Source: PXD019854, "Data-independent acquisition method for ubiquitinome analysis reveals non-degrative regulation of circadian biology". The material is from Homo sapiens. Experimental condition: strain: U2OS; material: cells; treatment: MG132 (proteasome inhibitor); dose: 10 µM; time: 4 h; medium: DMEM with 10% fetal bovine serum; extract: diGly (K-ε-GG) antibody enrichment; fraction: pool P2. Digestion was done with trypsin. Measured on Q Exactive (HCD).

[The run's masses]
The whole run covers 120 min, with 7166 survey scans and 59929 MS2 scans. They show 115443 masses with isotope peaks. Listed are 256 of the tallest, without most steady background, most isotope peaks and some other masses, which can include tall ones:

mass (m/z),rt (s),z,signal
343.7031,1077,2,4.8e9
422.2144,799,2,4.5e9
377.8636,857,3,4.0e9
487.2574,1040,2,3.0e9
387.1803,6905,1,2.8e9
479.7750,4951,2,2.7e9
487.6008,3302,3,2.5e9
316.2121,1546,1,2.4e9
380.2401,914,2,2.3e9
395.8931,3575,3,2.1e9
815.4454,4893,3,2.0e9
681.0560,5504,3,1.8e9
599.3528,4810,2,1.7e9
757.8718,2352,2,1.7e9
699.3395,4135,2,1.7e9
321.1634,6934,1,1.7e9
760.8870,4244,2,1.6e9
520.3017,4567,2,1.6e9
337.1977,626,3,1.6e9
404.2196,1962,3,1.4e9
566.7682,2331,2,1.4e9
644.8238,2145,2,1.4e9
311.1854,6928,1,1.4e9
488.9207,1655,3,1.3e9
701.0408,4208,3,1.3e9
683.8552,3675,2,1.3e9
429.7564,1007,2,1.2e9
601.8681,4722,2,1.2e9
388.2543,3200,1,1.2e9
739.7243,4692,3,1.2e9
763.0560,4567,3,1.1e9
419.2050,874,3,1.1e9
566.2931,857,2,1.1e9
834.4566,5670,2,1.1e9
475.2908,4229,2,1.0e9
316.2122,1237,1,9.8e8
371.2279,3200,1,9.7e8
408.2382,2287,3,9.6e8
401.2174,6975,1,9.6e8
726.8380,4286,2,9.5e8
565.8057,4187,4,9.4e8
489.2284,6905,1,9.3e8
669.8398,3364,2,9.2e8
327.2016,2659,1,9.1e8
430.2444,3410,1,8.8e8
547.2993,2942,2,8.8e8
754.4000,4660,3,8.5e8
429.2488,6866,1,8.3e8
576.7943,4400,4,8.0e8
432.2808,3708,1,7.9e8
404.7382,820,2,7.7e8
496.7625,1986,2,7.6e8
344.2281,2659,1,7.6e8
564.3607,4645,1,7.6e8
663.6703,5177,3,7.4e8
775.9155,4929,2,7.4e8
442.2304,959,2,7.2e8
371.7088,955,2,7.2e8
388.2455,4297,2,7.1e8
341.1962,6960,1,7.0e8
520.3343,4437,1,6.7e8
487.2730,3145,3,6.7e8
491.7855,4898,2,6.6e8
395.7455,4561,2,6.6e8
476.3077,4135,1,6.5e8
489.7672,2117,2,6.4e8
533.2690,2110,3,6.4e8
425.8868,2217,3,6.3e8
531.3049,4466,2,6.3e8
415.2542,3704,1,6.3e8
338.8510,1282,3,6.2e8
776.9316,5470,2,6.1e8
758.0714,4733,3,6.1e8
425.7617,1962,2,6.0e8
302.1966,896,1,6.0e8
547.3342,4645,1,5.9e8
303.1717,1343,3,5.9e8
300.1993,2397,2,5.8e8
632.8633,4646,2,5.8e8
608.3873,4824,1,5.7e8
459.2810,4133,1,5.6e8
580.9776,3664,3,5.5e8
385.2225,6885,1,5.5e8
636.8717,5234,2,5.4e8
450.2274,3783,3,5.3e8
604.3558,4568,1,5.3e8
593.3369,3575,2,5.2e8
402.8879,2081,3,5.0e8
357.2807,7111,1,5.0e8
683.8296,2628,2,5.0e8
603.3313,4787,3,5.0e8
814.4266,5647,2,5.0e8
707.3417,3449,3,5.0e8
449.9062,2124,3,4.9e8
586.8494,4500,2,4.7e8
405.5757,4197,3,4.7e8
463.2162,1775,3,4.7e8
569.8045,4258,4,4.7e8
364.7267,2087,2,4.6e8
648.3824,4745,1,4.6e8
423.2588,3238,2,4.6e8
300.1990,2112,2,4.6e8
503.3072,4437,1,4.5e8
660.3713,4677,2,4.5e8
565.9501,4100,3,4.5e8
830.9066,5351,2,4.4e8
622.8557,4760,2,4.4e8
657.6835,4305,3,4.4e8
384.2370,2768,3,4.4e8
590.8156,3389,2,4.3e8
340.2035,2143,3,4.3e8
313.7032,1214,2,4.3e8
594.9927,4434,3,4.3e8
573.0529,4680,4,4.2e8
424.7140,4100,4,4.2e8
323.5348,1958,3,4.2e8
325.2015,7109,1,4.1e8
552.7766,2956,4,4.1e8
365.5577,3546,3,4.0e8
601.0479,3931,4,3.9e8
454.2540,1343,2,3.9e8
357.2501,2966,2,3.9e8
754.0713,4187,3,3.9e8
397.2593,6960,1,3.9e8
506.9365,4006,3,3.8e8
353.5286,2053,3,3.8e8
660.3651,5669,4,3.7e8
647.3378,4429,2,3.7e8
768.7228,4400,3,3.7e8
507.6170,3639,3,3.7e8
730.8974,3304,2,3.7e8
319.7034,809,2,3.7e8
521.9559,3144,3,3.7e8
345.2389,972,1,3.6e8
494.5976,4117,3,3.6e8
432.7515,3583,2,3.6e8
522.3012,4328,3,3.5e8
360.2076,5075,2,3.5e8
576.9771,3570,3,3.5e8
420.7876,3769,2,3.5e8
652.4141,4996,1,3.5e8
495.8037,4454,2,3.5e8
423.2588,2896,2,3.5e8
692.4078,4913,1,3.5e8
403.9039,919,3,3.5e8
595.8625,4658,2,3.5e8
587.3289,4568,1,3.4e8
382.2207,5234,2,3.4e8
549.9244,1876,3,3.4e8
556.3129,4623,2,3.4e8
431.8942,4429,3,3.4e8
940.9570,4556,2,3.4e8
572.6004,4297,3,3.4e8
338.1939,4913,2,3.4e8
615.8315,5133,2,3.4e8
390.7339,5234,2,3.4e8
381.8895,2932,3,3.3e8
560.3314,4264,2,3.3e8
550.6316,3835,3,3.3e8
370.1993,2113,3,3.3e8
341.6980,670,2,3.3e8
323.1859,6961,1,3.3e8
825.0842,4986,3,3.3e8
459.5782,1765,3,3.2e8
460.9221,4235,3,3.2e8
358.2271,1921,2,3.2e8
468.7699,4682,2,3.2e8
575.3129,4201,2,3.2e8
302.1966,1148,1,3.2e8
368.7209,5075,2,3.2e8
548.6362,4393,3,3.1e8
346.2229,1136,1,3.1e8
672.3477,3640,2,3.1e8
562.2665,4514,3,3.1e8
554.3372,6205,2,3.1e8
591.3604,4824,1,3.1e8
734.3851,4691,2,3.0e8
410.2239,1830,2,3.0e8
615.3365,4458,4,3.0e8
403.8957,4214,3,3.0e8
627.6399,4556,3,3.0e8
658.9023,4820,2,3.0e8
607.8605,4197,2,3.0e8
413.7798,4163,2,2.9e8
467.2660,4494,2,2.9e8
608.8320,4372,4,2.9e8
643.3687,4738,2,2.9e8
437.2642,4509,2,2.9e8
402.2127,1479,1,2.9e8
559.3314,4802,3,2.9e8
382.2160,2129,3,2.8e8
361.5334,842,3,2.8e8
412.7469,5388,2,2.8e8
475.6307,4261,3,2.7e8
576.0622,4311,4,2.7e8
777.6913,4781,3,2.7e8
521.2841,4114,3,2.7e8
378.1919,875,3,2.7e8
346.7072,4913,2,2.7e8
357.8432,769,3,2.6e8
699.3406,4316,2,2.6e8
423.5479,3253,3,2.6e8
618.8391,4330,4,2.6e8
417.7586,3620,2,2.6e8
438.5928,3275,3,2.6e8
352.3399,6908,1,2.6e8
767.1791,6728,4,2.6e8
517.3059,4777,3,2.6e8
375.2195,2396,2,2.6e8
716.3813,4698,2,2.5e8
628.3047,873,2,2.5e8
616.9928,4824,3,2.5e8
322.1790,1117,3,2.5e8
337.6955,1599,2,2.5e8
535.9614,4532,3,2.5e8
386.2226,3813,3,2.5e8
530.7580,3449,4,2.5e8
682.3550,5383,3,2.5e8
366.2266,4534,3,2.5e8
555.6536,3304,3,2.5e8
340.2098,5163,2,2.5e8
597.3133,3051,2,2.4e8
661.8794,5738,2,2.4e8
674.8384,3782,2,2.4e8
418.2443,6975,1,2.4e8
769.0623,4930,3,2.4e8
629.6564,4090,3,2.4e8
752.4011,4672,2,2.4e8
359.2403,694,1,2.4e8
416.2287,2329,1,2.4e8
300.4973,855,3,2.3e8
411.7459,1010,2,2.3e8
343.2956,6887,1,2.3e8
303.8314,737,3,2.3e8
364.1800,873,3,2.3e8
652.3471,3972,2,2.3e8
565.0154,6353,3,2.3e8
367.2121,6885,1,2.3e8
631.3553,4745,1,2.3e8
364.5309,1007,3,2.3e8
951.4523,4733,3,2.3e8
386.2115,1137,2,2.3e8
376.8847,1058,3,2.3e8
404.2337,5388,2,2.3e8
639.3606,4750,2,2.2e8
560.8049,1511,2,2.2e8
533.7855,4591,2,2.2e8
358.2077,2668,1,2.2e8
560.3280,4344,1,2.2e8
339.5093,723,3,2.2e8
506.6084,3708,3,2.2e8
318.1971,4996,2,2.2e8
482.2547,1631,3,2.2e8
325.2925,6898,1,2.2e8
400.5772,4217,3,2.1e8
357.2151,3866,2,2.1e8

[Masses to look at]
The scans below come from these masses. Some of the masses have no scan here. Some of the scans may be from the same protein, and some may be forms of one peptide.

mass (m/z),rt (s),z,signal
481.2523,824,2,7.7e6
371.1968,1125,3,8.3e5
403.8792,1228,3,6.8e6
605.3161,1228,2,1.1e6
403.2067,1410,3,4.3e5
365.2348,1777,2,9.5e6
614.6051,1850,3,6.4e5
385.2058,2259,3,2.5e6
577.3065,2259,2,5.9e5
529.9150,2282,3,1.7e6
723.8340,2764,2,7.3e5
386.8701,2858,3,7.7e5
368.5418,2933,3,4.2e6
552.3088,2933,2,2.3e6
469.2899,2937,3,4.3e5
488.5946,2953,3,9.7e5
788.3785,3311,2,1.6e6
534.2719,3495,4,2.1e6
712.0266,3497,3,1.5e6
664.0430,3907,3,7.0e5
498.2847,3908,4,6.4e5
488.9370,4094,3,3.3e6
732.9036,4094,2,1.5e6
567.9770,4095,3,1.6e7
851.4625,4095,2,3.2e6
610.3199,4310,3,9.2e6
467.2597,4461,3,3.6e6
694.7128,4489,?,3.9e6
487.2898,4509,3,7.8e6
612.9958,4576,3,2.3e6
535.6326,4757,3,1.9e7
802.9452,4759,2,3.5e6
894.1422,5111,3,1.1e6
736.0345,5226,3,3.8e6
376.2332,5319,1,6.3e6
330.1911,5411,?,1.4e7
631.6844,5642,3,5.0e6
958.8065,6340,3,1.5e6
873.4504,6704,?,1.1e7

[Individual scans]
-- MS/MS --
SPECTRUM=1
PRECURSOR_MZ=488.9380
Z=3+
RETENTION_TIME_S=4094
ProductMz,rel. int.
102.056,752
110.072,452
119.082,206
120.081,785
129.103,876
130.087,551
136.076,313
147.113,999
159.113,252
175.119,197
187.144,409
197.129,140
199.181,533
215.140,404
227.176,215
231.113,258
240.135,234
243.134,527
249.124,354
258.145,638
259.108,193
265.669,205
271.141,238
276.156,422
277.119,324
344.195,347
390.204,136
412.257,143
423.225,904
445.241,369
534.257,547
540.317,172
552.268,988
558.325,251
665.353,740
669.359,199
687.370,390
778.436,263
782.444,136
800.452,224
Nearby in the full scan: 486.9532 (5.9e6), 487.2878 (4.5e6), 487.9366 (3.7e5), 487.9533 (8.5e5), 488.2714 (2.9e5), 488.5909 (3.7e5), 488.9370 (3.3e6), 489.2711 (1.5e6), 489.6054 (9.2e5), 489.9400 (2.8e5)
Proposed sequence: TK(gg)TIELIEFEK
Match probability: 0.99
Fragment annotation: imm. E (102.056), imm. F (120.081), y1-H2O (129.103), y1-NH3 (130.087), y1 (147.113), TI-CO internal (187.144), TI-H2O internal (197.129), LI-CO internal (199.181), TI internal (215.140), LI internal (227.176), IE internal (243.134), EF-CO internal (249.124), y2-H2O (258.145), EF-H2O internal (259.108), y2 (276.156), EF internal (277.119), b2 (344.195), IEF internal (390.204), y3 (423.225), b3 (445.241), y4-H2O (534.257), b4-H2O (540.317), y4 (552.268), b4 (558.325), y5 (665.353), b5-H2O (669.359), b5 (687.370), y6 (778.436), b6-H2O (782.444), b6 (800.452)

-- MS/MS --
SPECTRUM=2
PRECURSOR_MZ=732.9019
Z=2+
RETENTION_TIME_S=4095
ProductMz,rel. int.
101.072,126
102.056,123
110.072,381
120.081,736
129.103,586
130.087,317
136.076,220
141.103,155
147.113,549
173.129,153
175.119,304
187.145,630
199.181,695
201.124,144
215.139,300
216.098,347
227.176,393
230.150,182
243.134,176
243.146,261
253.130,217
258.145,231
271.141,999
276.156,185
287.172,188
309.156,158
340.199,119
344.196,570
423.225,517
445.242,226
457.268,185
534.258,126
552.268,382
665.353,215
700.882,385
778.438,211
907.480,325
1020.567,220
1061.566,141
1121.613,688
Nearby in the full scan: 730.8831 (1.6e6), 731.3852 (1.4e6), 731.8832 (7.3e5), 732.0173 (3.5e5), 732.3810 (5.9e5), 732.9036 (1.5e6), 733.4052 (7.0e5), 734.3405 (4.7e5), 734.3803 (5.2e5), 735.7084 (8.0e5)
The same neutral mass as scan 1, in a different charge state and at about the same time. Shared peaks include that scan's b2, b3, y1, y2, y3, y4, y5 and y6.
Proposed sequence: TK(gg)TIELIEFEK
Match probability: 0.99
Fragment annotation: imm. E (102.056), imm. F (120.081), y1-H2O (129.103), y1-NH3 (130.087), y1 (147.113), TI-CO internal (187.145), LI-CO internal (199.181), TI internal (215.139), LI internal (227.176), IE internal (243.134), y2-H2O (258.145), y2 (276.156), b2 (344.196), y3 (423.225), b3 (445.242), b7 2+ (457.268), y4-H2O (534.258), y4 (552.268), y5 (665.353), y6 (778.438), y7 (907.480), y8 (1020.567), y9 (1121.613)

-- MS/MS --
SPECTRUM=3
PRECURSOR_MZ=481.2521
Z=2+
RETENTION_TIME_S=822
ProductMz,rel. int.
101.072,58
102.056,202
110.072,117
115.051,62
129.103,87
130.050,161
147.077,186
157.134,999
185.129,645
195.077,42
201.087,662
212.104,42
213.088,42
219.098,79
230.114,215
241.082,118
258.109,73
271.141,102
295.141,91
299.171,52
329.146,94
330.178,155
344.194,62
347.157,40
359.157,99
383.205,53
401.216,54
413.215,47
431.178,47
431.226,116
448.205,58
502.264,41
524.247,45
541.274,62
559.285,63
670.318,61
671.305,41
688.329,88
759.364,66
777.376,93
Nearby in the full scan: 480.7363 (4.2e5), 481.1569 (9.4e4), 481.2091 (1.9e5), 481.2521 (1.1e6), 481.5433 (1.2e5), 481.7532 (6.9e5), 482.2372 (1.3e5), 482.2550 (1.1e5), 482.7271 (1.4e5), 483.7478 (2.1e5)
Proposed sequence: LASK(gg)TQEA
Match probability: 0.99
Fragment annotation: imm. Q (101.072), imm. E (102.056), a2 (157.134), b2 (185.129), y2-H2O (201.087), TQ-H2O internal (212.104), y2 (219.098), TQ internal (230.114), QE internal (258.109), b5-H2O 2+ (299.171), y3-H2O (329.146), SK(gg) internal (330.178), K(gg)T internal (344.194), y3 (347.157), TQE internal (359.157), ASK(gg)-H2O internal (383.205), ASK(gg) internal (401.216), SK(gg)T-H2O internal (413.215), y4-NH3 (431.178), SK(gg)T internal (431.226), y4 (448.205), ASK(gg)T internal (502.264), SK(gg)TQ internal (559.285), y6-H2O (759.364), y6 (777.376)

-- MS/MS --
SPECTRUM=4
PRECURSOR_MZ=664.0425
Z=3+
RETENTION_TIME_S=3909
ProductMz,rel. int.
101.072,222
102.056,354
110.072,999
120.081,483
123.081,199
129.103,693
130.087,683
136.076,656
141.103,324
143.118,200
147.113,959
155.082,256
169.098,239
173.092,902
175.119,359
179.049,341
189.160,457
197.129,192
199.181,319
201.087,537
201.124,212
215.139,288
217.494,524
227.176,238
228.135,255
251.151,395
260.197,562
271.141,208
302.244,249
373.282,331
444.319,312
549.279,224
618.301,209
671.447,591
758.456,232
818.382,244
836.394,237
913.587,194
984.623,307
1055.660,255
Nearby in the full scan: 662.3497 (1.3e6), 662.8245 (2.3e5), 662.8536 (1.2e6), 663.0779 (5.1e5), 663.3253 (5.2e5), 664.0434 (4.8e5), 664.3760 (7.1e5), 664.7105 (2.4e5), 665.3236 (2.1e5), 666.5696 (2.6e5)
Proposed sequence: AEPAHTAASVAAK(gg)NLALLK
Match probability: 0.99
Fragment annotation: imm. E (102.056), imm. H (110.072), y1-H2O (129.103), y1-NH3 (130.087), PA-CO internal (141.103), y1 (147.113), PA internal (169.098), a2 (173.092), LL-CO internal (199.181), b2 (201.087), LL internal (227.176), NL internal (228.135), y2 (260.197), y3 (373.282), y4 (444.319), PAHTAA internal (549.279), y6 (671.447), b9-H2O (818.382), b9 (836.394), y7 (913.587), y8 (984.623), y9 (1055.660)

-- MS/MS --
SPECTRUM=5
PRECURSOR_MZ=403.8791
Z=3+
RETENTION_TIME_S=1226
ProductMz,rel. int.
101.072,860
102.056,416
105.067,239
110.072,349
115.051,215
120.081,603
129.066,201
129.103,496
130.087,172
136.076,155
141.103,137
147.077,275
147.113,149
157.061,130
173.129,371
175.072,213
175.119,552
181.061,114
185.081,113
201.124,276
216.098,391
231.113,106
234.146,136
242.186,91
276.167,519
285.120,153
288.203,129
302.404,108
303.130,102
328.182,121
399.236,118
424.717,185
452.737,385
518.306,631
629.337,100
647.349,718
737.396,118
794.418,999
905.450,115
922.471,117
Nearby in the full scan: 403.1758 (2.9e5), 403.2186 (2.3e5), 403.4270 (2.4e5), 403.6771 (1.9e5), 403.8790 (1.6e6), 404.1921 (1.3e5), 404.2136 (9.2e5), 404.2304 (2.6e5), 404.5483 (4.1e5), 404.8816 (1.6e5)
Proposed sequence: ISSQFEK(gg)TR
Match probability: 0.99
Fragment annotation: imm. Q (101.072), imm. E (102.056), imm. F (120.081), SS-CO internal (147.077), SS-H2O internal (157.061), a2 (173.129), SS internal (175.072), y1 (175.119), b2 (201.124), SQ internal (216.098), y2 (276.167), SSQ-H2O internal (285.120), SSQ internal (303.130), y6-H2O 2+ (452.737), y3 (518.306), y4-H2O (629.337), y4 (647.349), y5 (794.418), y6-NH3 (905.450), y6 (922.471)

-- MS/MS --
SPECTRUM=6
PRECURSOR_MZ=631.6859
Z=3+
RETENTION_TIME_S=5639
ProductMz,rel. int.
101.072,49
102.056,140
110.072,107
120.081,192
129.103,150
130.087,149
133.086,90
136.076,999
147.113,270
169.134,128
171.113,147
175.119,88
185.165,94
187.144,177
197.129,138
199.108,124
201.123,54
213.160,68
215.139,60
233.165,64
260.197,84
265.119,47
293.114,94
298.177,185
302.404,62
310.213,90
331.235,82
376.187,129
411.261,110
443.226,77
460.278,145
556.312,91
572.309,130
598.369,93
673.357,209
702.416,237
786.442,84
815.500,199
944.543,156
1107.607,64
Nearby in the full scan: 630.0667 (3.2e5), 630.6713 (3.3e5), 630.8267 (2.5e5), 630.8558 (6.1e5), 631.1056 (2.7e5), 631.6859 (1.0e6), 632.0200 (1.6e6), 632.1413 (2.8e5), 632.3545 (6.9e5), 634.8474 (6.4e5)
Proposed sequence: TPVLFDIYEIK(gg)EAIK
Match probability: 0.99
Fragment annotation: imm. E (102.056), imm. F (120.081), y1-H2O (129.103), y1-NH3 (130.087), imm. Y (136.076), y1 (147.113), PV-CO internal (169.134), a2 (171.113), VL-CO internal (185.165), PV internal (197.129), b2 (199.108), VL internal (213.160), y2 (260.197), YE-CO internal (265.119), YE internal (293.114), b3 (298.177), PVL internal (310.213), y3 (331.235), LFD internal (376.187), b4 (411.261), K(gg)EA internal (443.226), y4 (460.278), IK(gg)EA internal (556.312), PVLFD internal (572.309), b6 (673.357), y5 (702.416), b7 (786.442), y6 (815.500), y7 (944.543), y8 (1107.607)

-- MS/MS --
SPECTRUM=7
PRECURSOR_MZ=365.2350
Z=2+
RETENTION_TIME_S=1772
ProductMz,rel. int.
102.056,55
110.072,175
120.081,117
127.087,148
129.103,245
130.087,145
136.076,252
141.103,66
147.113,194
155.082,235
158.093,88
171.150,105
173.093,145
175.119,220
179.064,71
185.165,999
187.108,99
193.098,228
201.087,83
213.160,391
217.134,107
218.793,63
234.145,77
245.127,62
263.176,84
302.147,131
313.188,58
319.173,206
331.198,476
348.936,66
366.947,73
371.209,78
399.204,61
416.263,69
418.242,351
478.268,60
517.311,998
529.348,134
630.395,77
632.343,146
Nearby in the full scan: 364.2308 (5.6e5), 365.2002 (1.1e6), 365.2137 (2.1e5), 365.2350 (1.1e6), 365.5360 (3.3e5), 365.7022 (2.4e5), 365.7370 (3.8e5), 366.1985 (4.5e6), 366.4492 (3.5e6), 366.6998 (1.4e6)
Proposed sequence: VIVVGSR
Match probability: 0.90
Fragment annotation: y1-NH3 (158.093), y1 (175.119), a2 (185.165), b2 (213.160), y2-NH3 (245.127), y3-NH3 (302.147), y3 (319.173), y4 (418.242), y5 (517.311), y6 (630.395)

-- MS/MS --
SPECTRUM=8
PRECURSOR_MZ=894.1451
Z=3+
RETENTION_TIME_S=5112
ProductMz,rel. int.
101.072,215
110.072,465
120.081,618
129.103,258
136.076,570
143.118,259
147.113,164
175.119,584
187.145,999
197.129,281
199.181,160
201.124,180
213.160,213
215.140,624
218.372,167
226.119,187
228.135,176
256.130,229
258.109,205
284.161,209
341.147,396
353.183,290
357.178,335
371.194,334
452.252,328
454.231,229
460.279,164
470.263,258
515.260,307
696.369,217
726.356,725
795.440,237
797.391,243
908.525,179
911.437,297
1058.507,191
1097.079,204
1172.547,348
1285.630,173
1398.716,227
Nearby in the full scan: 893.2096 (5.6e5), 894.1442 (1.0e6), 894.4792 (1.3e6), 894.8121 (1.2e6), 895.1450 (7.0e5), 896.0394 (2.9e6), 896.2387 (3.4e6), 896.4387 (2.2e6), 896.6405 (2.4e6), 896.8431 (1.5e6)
Proposed sequence: LTSSVPGADIK(gg)VLINFNAPNPQDR
Match probability: 0.90
Fragment annotation: imm. Q (101.072), imm. F (120.081), y1 (175.119), a2 (187.145), b2-H2O (197.129), VL internal (213.160), b2 (215.140), PQ internal (226.119), IN internal (228.135), b3-H2O (284.161), PQD internal (341.147), GADI internal (357.178), b4-H2O (371.194), PGADI internal (454.231), b5-H2O (470.263), y4 (515.260), PGADIK(gg) internal (696.369), y6 (726.356), y7 (797.391), y8 (911.437), y9 (1058.507), y19 2+ (1097.079), y10 (1172.547), y11 (1285.630), y12 (1398.716)

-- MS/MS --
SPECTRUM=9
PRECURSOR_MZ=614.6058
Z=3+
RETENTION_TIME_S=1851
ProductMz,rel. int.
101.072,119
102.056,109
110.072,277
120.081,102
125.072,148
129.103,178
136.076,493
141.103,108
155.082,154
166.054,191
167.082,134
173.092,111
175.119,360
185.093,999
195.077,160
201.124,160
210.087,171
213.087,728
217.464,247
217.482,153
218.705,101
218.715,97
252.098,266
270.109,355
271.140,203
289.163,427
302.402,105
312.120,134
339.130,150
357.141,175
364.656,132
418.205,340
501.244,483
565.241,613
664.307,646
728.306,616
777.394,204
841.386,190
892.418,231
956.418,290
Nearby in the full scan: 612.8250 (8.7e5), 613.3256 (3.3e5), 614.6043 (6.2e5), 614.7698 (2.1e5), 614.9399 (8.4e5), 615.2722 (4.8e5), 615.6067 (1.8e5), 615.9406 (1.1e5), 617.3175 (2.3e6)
Proposed sequence: DPGSTEGK(gg)DLYM(ox)ENR
Match probability: 0.99
Fragment annotation: imm. E (102.056), imm. Y (136.076), PG internal (155.082), y1 (175.119), a2 (185.093), b2-H2O (195.077), b2 (213.087), b3-H2O (252.098), b3 (270.109), y2 (289.163), b4-H2O (339.130), b4 (357.141), y5 2+ (364.656), y3 (418.205), y4-CH4SO (501.244), y4 (565.241), y5-CH4SO (664.307), y5 (728.306), y6-CH4SO (777.394), y6 (841.386), y7-CH4SO (892.418), y7 (956.418)

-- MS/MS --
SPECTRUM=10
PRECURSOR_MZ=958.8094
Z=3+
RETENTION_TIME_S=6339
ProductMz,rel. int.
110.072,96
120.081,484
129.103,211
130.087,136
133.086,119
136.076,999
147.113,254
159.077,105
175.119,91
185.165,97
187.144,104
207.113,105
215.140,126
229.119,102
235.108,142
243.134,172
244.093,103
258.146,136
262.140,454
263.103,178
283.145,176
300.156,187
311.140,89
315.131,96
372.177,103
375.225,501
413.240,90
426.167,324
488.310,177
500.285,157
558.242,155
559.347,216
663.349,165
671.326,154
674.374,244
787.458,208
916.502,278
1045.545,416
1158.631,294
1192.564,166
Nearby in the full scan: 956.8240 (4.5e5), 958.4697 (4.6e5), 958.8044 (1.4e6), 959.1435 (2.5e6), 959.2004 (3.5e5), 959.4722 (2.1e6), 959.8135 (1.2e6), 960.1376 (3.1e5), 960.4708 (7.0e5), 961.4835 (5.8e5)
Proposed sequence: TGVK(gg)YTNNEAYFDVIEEIDAIIDK
Match probability: 0.99
Fragment annotation: imm. F (120.081), y1-H2O (129.103), y1-NH3 (130.087), imm. Y (136.076), y1 (147.113), b2 (159.077), AY-CO internal (207.113), IE-CO internal (215.140), ID internal (229.119), AY internal (235.108), IE internal (243.134), NE internal (244.093), b3 (258.146), y2 (262.140), FD internal (263.103), YF-CO internal (283.145), IDA internal (300.156), YF internal (311.140), NEA internal (315.131), IEE internal (372.177), y3 (375.225), IDAI internal (413.240), YFD internal (426.167), y4 (488.310), b4 (500.285), y5 (559.347), b5 (663.349), y6 (674.374), y7 (787.458), y8 (916.502), y9 (1045.545), y10 (1158.631), b10 (1192.564)

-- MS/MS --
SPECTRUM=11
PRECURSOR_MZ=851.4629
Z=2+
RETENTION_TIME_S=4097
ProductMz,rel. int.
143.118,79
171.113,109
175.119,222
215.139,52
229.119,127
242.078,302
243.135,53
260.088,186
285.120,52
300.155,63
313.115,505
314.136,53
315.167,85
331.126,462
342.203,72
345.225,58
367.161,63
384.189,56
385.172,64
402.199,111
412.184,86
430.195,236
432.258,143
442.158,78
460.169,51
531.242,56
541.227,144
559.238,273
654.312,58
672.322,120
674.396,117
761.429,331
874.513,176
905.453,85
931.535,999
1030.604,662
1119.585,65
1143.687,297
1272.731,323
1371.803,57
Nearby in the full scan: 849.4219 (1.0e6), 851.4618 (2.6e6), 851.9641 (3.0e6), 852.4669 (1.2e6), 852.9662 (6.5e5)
Proposed sequence: DGSAVEIVGLSK(gg)SAVR
Match probability: 0.99
Fragment annotation: AV-CO internal (143.118), AV internal (171.113), y1 (175.119), EI-CO internal (215.139), VE internal (229.119), b3-H2O (242.078), EI internal (243.135), b3 (260.088), AVE internal (300.155), b4-H2O (313.115), GSAV internal (315.167), b4 (331.126), VEI internal (342.203), y3 (345.225), a5 (402.199), b5-H2O (412.184), b5 (430.195), y4 (432.258), a6 (531.242), b6-H2O (541.227), b6 (559.238), b7-H2O (654.312), b7 (672.322), y5 (674.396), y6 (761.429), y7 (874.513), y8 (931.535), y9 (1030.604), y10 (1143.687), y11 (1272.731), y12 (1371.803)

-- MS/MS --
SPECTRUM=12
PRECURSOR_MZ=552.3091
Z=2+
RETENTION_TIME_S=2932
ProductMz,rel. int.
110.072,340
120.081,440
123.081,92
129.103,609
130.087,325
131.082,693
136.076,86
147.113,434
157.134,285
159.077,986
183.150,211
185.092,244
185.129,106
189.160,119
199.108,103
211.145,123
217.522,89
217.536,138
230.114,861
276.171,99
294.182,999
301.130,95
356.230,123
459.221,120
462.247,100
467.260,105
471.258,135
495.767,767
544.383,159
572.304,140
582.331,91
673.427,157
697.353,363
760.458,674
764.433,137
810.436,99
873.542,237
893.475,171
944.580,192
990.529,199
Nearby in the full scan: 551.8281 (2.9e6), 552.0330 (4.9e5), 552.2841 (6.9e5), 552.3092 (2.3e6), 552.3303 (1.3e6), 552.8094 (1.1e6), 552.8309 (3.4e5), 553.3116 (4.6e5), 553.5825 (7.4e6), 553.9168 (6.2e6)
Proposed sequence: LPEK(gg)LDFK
Match probability: 0.99
Fragment annotation: imm. F (120.081), y1-H2O (129.103), y1-NH3 (130.087), y1 (147.113), a2 (183.150), b2 (211.145), y2-H2O (276.171), y2 (294.182), K(gg)LD internal (471.258), y7 2+ (495.767), b4 (582.331), PEK(gg)LD internal (697.353), y5 (764.433), b6 (810.436), y6 (893.475), y7 (990.529)

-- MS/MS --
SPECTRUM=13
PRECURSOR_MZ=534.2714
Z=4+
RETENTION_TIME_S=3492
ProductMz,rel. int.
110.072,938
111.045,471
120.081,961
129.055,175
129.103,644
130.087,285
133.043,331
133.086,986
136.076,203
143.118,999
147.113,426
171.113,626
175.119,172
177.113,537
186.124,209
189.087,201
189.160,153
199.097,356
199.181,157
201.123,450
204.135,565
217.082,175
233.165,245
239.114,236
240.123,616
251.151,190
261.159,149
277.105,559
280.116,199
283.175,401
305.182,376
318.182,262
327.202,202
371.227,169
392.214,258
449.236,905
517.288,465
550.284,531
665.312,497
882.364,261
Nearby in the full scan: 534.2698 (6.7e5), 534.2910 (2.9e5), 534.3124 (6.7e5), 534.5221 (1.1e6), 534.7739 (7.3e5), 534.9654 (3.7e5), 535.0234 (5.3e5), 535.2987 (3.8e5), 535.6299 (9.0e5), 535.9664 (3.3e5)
Proposed sequence: LGIFLHK(gg)SELGC(cam)DTGSTGK
Match probability: 0.99
Fragment annotation: imm. H (110.072), imm. F (120.081), y1-H2O (129.103), y1-NH3 (130.087), imm. C(cam) (133.043), a2 (143.118), y1 (147.113), b2 (171.113), y2-H2O (186.124), ST internal (189.087), y2 (204.135), SE internal (217.082), IF-CO internal (233.165), LH internal (251.151), IF internal (261.159), y3 (305.182), GIF internal (318.182), y4 (392.214), y5 (449.236), y6 (550.284), y7 (665.312), y9 (882.364)

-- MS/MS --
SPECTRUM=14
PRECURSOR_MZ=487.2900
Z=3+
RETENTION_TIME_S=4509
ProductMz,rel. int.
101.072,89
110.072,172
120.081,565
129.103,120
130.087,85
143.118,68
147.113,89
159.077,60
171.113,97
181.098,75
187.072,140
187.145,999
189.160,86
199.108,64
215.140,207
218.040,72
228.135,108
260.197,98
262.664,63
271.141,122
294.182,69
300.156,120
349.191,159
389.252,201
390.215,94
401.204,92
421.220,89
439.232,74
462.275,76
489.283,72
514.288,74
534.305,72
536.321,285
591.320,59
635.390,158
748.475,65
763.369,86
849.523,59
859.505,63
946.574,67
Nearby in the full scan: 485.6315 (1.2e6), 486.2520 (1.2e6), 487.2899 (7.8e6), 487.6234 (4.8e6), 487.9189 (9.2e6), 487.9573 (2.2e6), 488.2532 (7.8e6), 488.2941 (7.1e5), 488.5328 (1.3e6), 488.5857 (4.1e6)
Proposed sequence: TLGEIPTLVFK(gg)K
Match probability: 0.99
Fragment annotation: imm. F (120.081), y1-H2O (129.103), y1-NH3 (130.087), LG-CO internal (143.118), y1 (147.113), GE-CO internal (159.077), LG internal (171.113), PT-H2O internal (181.098), GE internal (187.072), a2 (187.145), PT internal (199.108), b2 (215.140), LGE internal (300.156), y2 (389.252), FK(gg) internal (390.215), b4 (401.204), VFK(gg) internal (489.283), b5 (514.288), y3 (536.321), y4 (635.390), y5 (748.475), y6 (849.523), y7 (946.574)

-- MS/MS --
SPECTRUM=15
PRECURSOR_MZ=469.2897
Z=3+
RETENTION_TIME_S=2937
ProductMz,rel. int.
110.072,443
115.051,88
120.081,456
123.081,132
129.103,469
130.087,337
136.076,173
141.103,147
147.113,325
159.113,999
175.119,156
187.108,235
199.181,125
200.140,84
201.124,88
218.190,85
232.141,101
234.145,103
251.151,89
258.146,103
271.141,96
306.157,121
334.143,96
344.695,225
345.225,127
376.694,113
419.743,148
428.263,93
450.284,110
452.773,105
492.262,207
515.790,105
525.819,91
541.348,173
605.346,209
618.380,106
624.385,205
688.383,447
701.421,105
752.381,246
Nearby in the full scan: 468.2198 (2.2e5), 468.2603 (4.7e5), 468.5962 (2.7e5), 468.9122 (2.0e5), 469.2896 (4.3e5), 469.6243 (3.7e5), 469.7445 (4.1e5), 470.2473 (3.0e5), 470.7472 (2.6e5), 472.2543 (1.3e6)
Proposed sequence: LK(gg)VLHAQILEK
Match probability: 0.99
Fragment annotation: imm. H (110.072), y1-H2O (129.103), y1-NH3 (130.087), y1 (147.113), y2-H2O (258.146), y7 2+ (419.743), b7 2+ (452.773), y9 2+ (525.819), y6 (701.421)
Apparently also in the isolation window: SVM(ox)LM(ox)LGR, charge 2, m/z 469.74; its peaks: y1 (175.119), b2 (187.108), y2 (232.141), b3 (334.143), y3 (345.225), y4 (492.262), y5 (605.346), y6 (752.381)

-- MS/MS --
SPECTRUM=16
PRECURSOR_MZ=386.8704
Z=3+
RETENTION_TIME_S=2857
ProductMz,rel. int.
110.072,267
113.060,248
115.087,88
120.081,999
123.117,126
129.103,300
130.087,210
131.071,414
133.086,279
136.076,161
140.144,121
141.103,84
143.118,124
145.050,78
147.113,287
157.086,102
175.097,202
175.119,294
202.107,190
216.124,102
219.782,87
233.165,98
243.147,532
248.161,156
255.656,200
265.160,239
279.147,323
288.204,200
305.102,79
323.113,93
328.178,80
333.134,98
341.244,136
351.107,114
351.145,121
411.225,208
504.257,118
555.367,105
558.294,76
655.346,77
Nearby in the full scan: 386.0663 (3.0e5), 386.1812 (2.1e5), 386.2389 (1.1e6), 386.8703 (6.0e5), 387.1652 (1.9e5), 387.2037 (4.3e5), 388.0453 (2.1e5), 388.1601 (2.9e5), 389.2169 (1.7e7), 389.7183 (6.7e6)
Proposed sequence: FK(gg)NPFYTK
Match probability: 0.99
Fragment annotation: imm. F (120.081), y1-H2O (129.103), y1-NH3 (130.087), imm. Y (136.076), y1 (147.113), y2 (248.161), y5 2+ (328.178), y3 (411.225), b3 (504.257), y4 (558.294), y5 (655.346)

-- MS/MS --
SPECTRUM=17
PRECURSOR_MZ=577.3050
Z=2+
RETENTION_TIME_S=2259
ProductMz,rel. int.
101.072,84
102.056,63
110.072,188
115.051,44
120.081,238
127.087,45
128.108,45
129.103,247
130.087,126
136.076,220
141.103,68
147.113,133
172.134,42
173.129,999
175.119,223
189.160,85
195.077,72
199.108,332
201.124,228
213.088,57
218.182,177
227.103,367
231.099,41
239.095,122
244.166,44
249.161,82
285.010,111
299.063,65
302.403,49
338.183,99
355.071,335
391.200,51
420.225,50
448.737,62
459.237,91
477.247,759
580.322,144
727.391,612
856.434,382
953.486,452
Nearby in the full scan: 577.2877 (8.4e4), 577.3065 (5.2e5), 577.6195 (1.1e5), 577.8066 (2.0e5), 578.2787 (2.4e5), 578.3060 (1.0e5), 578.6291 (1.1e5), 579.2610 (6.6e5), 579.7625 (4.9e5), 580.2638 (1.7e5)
Proposed sequence: TVPEFK(gg)YR
Match probability: 0.99
Fragment annotation: imm. E (102.056), imm. F (120.081), imm. Y (136.076), a2 (173.129), y1 (175.119), PE-CO internal (199.108), b2 (201.124), PE internal (227.103), y2 (338.183), y6 2+ (477.247), y3 (580.322), y4 (727.391), y5 (856.434), y6 (953.486)

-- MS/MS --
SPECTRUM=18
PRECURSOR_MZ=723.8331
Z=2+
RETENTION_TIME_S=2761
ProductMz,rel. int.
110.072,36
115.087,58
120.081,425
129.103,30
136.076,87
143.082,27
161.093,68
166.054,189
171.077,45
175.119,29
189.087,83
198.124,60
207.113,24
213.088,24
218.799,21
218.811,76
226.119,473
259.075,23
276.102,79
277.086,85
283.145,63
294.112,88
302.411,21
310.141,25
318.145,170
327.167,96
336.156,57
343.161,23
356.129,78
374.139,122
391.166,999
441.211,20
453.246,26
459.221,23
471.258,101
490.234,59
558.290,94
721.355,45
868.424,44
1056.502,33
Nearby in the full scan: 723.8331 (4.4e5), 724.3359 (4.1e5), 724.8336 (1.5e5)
Proposed sequence: TSFYSK(gg)EVPQM(ox)
Match probability: 0.99
Fragment annotation: imm. F (120.081), imm. Y (136.076), a2 (161.093), y1 (166.054), b2-H2O (171.077), b2 (189.087), PQ-CO internal (198.124), PQ internal (226.119), y2-H2O (276.102), y2-NH3 (277.086), y2 (294.112), b3-H2O (318.145), y3-CH4SO (327.167), b3 (336.156), y3-NH3 (374.139), y3 (391.166), SK(gg)E-H2O internal (441.211), K(gg)EV-H2O internal (453.246), SK(gg)E internal (459.221), K(gg)EV internal (471.258), y4 (490.234), SK(gg)EV internal (558.290), b8 (1056.502)

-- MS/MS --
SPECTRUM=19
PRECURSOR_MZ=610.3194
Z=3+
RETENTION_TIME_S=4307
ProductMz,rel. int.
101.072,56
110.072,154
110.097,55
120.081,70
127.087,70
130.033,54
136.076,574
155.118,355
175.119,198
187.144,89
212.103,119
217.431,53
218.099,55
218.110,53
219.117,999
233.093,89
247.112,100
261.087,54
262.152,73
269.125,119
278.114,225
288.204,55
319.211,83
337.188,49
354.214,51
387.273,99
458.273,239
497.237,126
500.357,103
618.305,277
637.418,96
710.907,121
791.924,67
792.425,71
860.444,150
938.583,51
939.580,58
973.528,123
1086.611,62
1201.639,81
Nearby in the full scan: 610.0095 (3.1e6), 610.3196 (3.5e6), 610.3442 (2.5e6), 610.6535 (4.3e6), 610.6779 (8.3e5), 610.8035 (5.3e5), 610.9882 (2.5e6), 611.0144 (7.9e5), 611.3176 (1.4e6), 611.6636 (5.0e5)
Proposed sequence: M(ox)VPNGLDILK(gg)C(cam)PVSR
Match probability: 0.99
Fragment annotation: y1 (175.119), PN internal (212.103), a2 (219.117), b2 (247.112), y2 (262.152), PNG internal (269.125), y4 (458.273), PNGLD internal (497.237), y5 (618.305), y13 2+ (791.924), b8-CH4SO (792.425), y6 (860.444), y7 (973.528), y8 (1086.611), y9 (1201.639)

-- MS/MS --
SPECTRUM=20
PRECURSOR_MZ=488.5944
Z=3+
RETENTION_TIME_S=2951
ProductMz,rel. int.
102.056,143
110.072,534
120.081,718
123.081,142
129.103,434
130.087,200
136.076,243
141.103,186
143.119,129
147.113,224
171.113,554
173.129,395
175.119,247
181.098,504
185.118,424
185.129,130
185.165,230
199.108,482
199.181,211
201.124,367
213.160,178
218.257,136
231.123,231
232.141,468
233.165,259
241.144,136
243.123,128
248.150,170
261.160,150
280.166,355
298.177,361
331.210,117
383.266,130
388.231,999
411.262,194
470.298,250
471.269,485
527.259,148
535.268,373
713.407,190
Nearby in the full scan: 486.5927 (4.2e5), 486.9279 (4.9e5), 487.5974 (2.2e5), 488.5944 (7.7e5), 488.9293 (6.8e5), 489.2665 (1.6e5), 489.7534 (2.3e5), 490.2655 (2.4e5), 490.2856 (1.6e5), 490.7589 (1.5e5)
Proposed sequence: PTVLFEK(gg)M(ox)GVGR
Match probability: 0.99
Fragment annotation: imm. E (102.056), imm. F (120.081), a2 (171.113), TV-CO internal (173.129), y1 (175.119), b2-H2O (181.098), VL-CO internal (185.165), b2 (199.108), TV internal (201.124), VL internal (213.160), y2 (232.141), LF-CO internal (233.165), LF internal (261.160), b3-H2O (280.166), b3 (298.177), y3 (331.210), a4 (383.266), y4 (388.231), b4 (411.262), y5-CH4SO (471.269), y8 2+ (527.259), y5 (535.268), y6-CH4SO (713.407)

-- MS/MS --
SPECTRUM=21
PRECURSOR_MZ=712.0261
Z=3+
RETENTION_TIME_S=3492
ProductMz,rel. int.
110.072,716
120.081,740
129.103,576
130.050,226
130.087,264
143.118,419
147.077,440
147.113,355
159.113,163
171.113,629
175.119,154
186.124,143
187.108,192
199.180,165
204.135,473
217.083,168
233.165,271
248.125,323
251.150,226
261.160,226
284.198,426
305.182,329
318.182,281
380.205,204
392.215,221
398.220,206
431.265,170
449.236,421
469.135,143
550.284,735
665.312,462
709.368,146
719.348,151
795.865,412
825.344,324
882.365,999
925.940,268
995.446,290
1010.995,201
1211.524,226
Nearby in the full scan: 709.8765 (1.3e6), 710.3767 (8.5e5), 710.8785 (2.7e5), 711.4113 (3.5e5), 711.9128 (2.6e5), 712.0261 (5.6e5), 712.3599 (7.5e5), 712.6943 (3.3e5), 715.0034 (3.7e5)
The same neutral mass as scan 13, in a different charge state and at about the same time. The peaks in common include that scan's y1, y2, y3, y4, y5, y6, y7 and y9.
Proposed sequence: LGIFLHK(gg)SELGC(cam)DTGSTGK
Match probability: 0.99
Fragment annotation: imm. H (110.072), imm. F (120.081), y1-H2O (129.103), y1-NH3 (130.087), a2 (143.118), y1 (147.113), b2 (171.113), y2-H2O (186.124), y2-NH3 (187.108), y2 (204.135), SE internal (217.083), IF-CO internal (233.165), LH internal (251.150), IF internal (261.160), b3 (284.198), y3 (305.182), GIF internal (318.182), HK(gg) internal (380.205), y4 (392.215), FLH internal (398.220), b4 (431.265), y5 (449.236), y6 (550.284), y7 (665.312), y14 2+ (795.865), y8 (825.344), y9 (882.365), y16 2+ (925.940), y10 (995.446), y18 2+ (1010.995), y12 (1211.524)

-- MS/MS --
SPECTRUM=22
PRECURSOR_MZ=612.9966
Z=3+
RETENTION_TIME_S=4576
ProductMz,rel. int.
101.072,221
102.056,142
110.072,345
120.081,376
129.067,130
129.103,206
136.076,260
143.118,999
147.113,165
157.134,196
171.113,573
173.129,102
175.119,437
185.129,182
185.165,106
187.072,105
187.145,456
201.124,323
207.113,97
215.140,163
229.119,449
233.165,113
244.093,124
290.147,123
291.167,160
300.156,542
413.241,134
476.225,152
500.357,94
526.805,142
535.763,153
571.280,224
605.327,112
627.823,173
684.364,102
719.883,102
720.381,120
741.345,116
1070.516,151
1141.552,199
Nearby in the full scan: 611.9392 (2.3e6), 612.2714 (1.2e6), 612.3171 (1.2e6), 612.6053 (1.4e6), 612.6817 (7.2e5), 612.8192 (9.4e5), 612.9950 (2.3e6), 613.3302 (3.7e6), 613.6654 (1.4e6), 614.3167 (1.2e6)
Proposed sequence: AVLDALLASK(gg)QHWDR
Match probability: 0.99
Fragment annotation: imm. Q (101.072), imm. H (110.072), a2 (143.118), AL-CO internal (157.134), b2 (171.113), y1 (175.119), AL internal (185.129), DA internal (187.072), LD-CO internal (201.124), LD internal (229.119), y2 (290.147), LDA internal (300.156), LDAL internal (413.241), y3 (476.225), y7 2+ (535.763), y8 2+ (571.280), y9 2+ (627.823), y10 2+ (684.364), y11 2+ (719.883), y11 2+ M+1 (720.381), y5 (741.345), y7 (1070.516), y8 (1141.552)

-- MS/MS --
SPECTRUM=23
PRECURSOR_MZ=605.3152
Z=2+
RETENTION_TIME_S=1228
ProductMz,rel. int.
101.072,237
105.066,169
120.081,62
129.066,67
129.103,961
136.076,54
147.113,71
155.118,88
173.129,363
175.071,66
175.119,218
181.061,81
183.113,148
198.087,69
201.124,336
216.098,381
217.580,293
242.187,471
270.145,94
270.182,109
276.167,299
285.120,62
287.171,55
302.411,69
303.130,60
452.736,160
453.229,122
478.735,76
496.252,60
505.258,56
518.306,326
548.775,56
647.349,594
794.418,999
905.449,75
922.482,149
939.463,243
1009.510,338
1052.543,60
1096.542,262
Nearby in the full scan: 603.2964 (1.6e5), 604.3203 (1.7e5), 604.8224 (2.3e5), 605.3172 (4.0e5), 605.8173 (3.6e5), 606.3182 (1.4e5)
Same neutral mass as scan 5, at another charge and at about the same time. Recurring here: that scan's b2, y1, y2, y3, y4, y5 and y6.
Proposed sequence: ISSQFEK(gg)TR
Match probability: 0.99
Fragment annotation: imm. Q (101.072), imm. F (120.081), a2 (173.129), SS internal (175.071), y1 (175.119), b2-H2O (183.113), SQ-H2O internal (198.087), b2 (201.124), SQ internal (216.098), b3-H2O (270.145), y2 (276.167), SSQ-H2O internal (285.120), SSQ internal (303.130), y6-H2O 2+ (452.736), y6-NH3 2+ (453.229), y7-H2O 2+ (496.252), y7 2+ (505.258), y3 (518.306), y8 2+ (548.775), y4 (647.349), y5 (794.418), y6-NH3 (905.449), y6 (922.482), y7 (1009.510), y8 (1096.542)

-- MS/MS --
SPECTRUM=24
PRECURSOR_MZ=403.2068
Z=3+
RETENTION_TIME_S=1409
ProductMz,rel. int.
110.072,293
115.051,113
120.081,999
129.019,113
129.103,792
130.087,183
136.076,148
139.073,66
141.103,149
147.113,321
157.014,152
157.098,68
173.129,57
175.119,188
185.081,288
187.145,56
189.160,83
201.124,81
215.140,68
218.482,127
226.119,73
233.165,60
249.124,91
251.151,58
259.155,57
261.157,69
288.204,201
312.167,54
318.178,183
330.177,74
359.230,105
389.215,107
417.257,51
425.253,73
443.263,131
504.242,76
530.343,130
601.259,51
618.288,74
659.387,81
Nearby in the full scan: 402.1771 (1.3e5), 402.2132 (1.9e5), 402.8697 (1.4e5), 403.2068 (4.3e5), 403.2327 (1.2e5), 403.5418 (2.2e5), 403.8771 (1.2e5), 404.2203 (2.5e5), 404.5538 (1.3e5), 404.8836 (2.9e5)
Proposed sequence: K(gg)SLFNDAGNK
Match probability: 0.99
Fragment annotation: imm. F (120.081), y1-H2O (129.103), y1-NH3 (130.087), y1 (147.113), y2 (261.157), b2-H2O (312.167), y3 (318.178), b2 (330.177), y4 (389.215), b3-H2O (425.253), b3 (443.263), y5 (504.242), y6-NH3 (601.259), y6 (618.288)

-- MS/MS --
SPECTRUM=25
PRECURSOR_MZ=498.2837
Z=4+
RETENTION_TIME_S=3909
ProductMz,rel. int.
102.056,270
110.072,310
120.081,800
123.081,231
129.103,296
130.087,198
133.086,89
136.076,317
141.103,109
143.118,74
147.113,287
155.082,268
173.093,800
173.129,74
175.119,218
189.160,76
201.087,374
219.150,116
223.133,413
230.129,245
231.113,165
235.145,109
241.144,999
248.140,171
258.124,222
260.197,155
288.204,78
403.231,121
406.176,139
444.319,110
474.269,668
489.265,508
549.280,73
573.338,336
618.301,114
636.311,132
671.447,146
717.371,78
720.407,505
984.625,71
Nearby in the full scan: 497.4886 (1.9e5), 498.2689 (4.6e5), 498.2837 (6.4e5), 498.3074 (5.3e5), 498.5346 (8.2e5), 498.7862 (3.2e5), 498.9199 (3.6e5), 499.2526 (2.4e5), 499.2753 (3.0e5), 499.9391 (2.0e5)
Same neutral mass as scan 4, in a different charge state and at about the same time. The peaks in common include scan 4's b2, y1, y2, y4, y6 and y8.
Proposed sequence: AEPAHTAASVAAK(gg)NLALLK
Match probability: 0.90
Fragment annotation: imm. E (102.056), imm. H (110.072), y1-H2O (129.103), y1-NH3 (130.087), y1 (147.113), a2 (173.093), b2 (201.087), y2 (260.197), y4 (444.319), PAHTAA internal (549.280), y6 (671.447), y8 (984.625)
Apparently also in the isolation window: QFFVAVER, charge 2, m/z 498.27; its peaks: y1 (175.119), y3 (403.231), y4 (474.269), y5 (573.338), y6 (720.407)

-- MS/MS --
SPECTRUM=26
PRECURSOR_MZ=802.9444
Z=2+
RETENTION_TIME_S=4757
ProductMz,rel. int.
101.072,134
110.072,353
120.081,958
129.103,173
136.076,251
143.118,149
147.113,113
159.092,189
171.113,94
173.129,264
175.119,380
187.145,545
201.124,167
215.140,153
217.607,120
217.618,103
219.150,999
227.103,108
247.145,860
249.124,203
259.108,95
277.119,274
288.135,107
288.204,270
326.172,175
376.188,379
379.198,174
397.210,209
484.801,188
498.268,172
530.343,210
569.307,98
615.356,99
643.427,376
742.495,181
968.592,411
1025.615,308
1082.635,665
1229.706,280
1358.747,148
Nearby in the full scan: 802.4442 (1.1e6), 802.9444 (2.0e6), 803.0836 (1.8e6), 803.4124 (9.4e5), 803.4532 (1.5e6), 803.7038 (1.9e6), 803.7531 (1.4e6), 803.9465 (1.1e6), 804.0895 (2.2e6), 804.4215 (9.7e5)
Proposed sequence: VFEFGGPEVLK(gg)LR
Match probability: 0.99
Fragment annotation: imm. F (120.081), y1 (175.119), a2 (219.150), PE internal (227.103), b2 (247.145), FE-CO internal (249.124), FE-H2O internal (259.108), FE internal (277.119), y2 (288.204), PEV internal (326.172), b3 (376.188), y7 2+ (484.801), y3 (530.343), y10 2+ (615.356), y4 (643.427), y5 (742.495), y7 (968.592), y8 (1025.615), y9 (1082.635), y10 (1229.706), y11 (1358.747)

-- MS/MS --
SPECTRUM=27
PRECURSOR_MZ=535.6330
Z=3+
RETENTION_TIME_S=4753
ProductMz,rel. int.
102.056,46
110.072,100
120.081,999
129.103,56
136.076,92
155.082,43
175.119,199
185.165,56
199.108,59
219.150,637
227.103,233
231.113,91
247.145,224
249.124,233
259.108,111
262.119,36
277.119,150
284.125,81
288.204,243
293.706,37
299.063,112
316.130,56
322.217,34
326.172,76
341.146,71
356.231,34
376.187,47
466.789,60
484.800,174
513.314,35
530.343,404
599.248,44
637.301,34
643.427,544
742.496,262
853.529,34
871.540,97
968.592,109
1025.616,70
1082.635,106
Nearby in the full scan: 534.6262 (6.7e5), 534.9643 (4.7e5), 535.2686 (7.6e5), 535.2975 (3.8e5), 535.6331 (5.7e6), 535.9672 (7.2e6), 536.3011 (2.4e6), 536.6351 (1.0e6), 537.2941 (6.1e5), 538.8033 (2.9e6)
The same neutral mass as scan 26, in a different charge state and at about the same time. Recurring here: scan 26's y2, y3, y4, y5, y7, y7 2+, y8 and y9.
Proposed sequence: VFEFGGPEVLK(gg)LR
Match probability: 0.99
Fragment annotation: imm. E (102.056), imm. F (120.081), GP internal (155.082), y1 (175.119), PE-CO internal (199.108), a2 (219.150), PE internal (227.103), b2 (247.145), FE-CO internal (249.124), FE-H2O internal (259.108), FGG internal (262.119), FE internal (277.119), GPE internal (284.125), y2 (288.204), y4 2+ (322.217), PEV internal (326.172), GGPE internal (341.146), LK(gg) internal (356.231), b3 (376.187), y7 2+ (484.800), y8 2+ (513.314), y3 (530.343), b6 (637.301), y4 (643.427), y5 (742.496), y6-H2O (853.529), y6 (871.540), y7 (968.592), y8 (1025.616), y9 (1082.635)

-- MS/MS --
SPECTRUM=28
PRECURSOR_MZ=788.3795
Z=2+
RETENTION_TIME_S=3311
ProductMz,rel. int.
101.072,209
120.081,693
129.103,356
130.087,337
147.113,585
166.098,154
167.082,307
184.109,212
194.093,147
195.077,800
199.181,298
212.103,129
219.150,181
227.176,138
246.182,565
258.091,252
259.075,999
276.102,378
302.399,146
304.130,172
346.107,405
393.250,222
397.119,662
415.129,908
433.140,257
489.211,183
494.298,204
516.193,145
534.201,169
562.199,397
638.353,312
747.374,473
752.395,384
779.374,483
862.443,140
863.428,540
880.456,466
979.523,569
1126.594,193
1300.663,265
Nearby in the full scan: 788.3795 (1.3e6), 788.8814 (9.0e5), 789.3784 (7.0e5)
Proposed sequence: QM(ox)SSFVQNGSTFVK
Match probability: 0.99
Fragment annotation: a1 (101.072), imm. F (120.081), y1-H2O (129.103), y1-NH3 (130.087), y1 (147.113), b2-CH4SO (212.103), y2 (246.182), b2-H2O (258.091), b2-NH3 (259.075), b2 (276.102), b3-NH3 (346.107), y3 (393.250), b4-NH3 (433.140), y4 (494.298), y6 (638.353), y7 (752.395), precursor-H2O 2+ (779.374), y8-H2O (862.443), y8-NH3 (863.428), y8 (880.456), y9 (979.523), y10 (1126.594), y12 (1300.663)

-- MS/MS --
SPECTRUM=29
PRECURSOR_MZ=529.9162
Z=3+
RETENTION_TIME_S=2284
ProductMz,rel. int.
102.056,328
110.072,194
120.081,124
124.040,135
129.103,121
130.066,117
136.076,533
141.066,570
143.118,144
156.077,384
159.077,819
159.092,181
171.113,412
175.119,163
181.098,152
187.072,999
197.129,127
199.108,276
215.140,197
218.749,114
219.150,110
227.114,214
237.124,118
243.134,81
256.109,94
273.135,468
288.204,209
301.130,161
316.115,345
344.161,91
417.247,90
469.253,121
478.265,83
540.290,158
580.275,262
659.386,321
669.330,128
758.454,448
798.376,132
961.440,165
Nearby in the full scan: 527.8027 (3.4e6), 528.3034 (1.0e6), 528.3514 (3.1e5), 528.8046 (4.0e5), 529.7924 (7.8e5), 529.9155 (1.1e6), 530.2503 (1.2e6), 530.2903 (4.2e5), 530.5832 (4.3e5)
Proposed sequence: GEELPTYEEAK(gg)AH
Match probability: 0.99
Fragment annotation: imm. E (102.056), imm. H (110.072), imm. Y (136.076), y1 (156.077), a2 (159.077), PT-CO internal (171.113), PT-H2O internal (181.098), b2 (187.072), PT internal (199.108), EL-CO internal (215.140), y2 (227.114), EL internal (243.134), b3 (316.115), y3 (469.253), y4 (540.290), y9 2+ (580.275), y5 (669.330), y6 (798.376), y7 (961.440)

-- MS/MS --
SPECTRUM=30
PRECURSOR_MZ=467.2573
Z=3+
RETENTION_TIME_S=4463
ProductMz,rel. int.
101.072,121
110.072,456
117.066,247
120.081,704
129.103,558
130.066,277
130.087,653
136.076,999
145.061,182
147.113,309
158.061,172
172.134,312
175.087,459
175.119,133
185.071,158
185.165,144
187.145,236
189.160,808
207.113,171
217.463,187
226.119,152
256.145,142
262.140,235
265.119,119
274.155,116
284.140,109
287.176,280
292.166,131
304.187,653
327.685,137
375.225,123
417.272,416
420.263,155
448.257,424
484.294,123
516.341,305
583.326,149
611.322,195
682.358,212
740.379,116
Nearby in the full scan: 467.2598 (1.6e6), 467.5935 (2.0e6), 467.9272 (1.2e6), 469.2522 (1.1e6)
Proposed sequence: unknown

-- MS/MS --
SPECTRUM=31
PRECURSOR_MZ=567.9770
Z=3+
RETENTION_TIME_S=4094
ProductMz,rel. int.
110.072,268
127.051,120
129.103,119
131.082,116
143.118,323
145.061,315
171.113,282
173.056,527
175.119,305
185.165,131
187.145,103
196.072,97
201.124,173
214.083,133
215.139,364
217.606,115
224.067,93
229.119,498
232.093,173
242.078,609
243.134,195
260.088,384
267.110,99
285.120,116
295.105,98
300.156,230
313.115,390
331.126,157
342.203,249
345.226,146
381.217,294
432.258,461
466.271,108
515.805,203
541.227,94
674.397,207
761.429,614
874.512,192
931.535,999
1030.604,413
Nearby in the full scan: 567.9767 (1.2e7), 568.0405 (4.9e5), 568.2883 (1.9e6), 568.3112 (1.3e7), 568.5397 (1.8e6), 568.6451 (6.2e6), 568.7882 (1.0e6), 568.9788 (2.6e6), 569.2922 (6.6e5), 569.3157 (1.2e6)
Same neutral mass as scan 11, in a different charge state and at about the same time. Shared peaks include that scan's y1, y3, y4, y5, y6, y7, y8 and y9.
Proposed sequence: DGSAVEIVGLSK(gg)SAVR
Match probability: 0.99
Fragment annotation: AV-CO internal (143.118), a2 (145.061), AV internal (171.113), b2 (173.056), y1 (175.119), LS internal (201.124), EI-CO internal (215.139), VE internal (229.119), a3 (232.093), b3-H2O (242.078), EI internal (243.134), b3 (260.088), AVE internal (300.156), b4-H2O (313.115), b4 (331.126), VEI internal (342.203), y3 (345.226), y6 2+ (381.217), y4 (432.258), y8 2+ (466.271), y9 2+ (515.805), b6-H2O (541.227), y5 (674.397), y6 (761.429), y7 (874.512), y8 (931.535), y9 (1030.604)

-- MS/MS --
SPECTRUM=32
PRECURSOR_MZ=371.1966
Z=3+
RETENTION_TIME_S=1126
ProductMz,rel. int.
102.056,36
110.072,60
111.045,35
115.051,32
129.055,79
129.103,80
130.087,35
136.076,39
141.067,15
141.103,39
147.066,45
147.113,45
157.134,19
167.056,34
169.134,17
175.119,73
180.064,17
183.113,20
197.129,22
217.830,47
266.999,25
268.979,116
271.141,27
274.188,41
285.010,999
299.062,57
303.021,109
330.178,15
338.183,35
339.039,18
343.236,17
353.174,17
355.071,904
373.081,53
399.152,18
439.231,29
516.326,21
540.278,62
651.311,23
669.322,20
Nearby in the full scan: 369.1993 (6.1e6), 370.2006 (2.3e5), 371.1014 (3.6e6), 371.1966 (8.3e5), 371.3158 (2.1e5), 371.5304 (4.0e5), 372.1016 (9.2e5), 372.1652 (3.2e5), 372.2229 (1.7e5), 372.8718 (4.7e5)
Proposed sequence: SK(gg)LETTYR
Match probability: 0.90
Fragment annotation: imm. E (102.056), imm. Y (136.076), y1 (175.119), b2 (330.178), y2 (338.183), y3 (439.231), y4 (540.278), y5-H2O (651.311), y5 (669.322)

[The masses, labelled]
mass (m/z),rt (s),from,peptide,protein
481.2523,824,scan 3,LASK(gg)TQEA,AMOTL2
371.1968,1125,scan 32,SK(gg)LETTYR,KIAA0232
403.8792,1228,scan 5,ISSQFEK(gg)TR,POLR3B
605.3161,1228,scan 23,ISSQFEK(gg)TR,POLR3B
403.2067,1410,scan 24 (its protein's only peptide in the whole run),K(gg)SLFNDAGNK,BARD1 (rests on one peptide)
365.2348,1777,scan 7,VIVVGSR,CRYZ
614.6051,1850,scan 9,DPGSTEGK(gg)DLYM(ox)ENR,KIAA0232
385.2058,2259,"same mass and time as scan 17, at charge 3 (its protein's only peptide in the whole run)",TVPEFK(gg)YR,TIPARP (rests on one peptide)
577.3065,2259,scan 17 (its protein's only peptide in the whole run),TVPEFK(gg)YR,TIPARP (rests on one peptide)
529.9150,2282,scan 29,GEELPTYEEAK(gg)AH,AMOTL2
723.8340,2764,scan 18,TSFYSK(gg)EVPQM(ox),AGL
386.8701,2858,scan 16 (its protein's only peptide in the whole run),FK(gg)NPFYTK,MTM1 (rests on one peptide)
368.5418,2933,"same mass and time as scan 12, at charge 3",LPEK(gg)LDFK,CRYZ
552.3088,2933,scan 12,LPEK(gg)LDFK,CRYZ
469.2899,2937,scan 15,LK(gg)VLHAQILEK,AMOTL2
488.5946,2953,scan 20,PTVLFEK(gg)M(ox)GVGR,MAP1S
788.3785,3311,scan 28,QM(ox)SSFVQNGSTFVK,AGL
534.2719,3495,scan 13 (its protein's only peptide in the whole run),LGIFLHK(gg)SELGC(cam)DTGSTGK,RGS16 (rests on one peptide)
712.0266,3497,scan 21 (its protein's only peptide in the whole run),LGIFLHK(gg)SELGC(cam)DTGSTGK,RGS16 (rests on one peptide)
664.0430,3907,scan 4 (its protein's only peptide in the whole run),AEPAHTAASVAAK(gg)NLALLK,MAPK7 (rests on one peptide)
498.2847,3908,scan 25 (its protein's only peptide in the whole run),AEPAHTAASVAAK(gg)NLALLK,MAPK7 (rests on one peptide)
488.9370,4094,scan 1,TK(gg)TIELIEFEK,POLR3B
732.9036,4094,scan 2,TK(gg)TIELIEFEK,POLR3B
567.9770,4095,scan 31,DGSAVEIVGLSK(gg)SAVR,AGL
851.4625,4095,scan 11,DGSAVEIVGLSK(gg)SAVR,AGL
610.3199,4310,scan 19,M(ox)VPNGLDILK(gg)C(cam)PVSR,AGL
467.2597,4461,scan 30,unlabelled,-
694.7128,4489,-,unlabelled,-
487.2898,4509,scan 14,TLGEIPTLVFK(gg)K,KIAA0232
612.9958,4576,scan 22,AVLDALLASK(gg)QHWDR,MAP1S
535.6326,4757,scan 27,VFEFGGPEVLK(gg)LR,CRYZ
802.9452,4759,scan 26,VFEFGGPEVLK(gg)LR,CRYZ
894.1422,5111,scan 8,LTSSVPGADIK(gg)VLINFNAPNPQDR,IQSEC1 (or a close relative)
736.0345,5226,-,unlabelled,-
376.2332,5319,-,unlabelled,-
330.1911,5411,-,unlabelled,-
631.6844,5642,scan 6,TPVLFDIYEIK(gg)EAIK,ANXA11
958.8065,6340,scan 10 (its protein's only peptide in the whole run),TGVK(gg)YTNNEAYFDVIEEIDAIIDK,AP3M2 (rests on one peptide)
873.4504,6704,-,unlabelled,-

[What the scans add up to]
- Scans 1, 2, 5 and 23: 2 peptides of DNA-directed RNA polymerase III subunit RPC2 (POLR3B, Q9NW08). These scans cover residues 455-463 and 722-732 of its 1133 residues.
- Scans 3, 15 and 29: 3 peptides of Angiomotin-like protein 2 (AMOTL2, Q9Y2J4). These scans cover residues 101-113, 405-412 and 629-639 of its 779 residues.
- Scans 7, 12, 26 and 27: 3 peptides of Quinone oxidoreductase (CRYZ, Q08257). These scans cover residues 13-25, 117-124 and 243-249 of its 329 residues.
- Scans 9, 14 and 32: 3 peptides of Uncharacterized protein KIAA0232 (KIAA0232, Q92628). These scans cover residues 377-391, 418-425 and 773-784 of its 1395 residues.
- Scans 11, 18, 19, 28 and 31: 4 peptides of Glycogen debranching enzyme (AGL, P35573). These scans cover residues 756-766, 1025-1038, 1167-1181 and 1280-1295 of its 1532 residues.
- Scans 20 and 22: 2 peptides of Microtubule-associated protein 1S (MAP1S, Q66K74). These scans cover residues 381-392 and 991-1005 of its 1059 residues.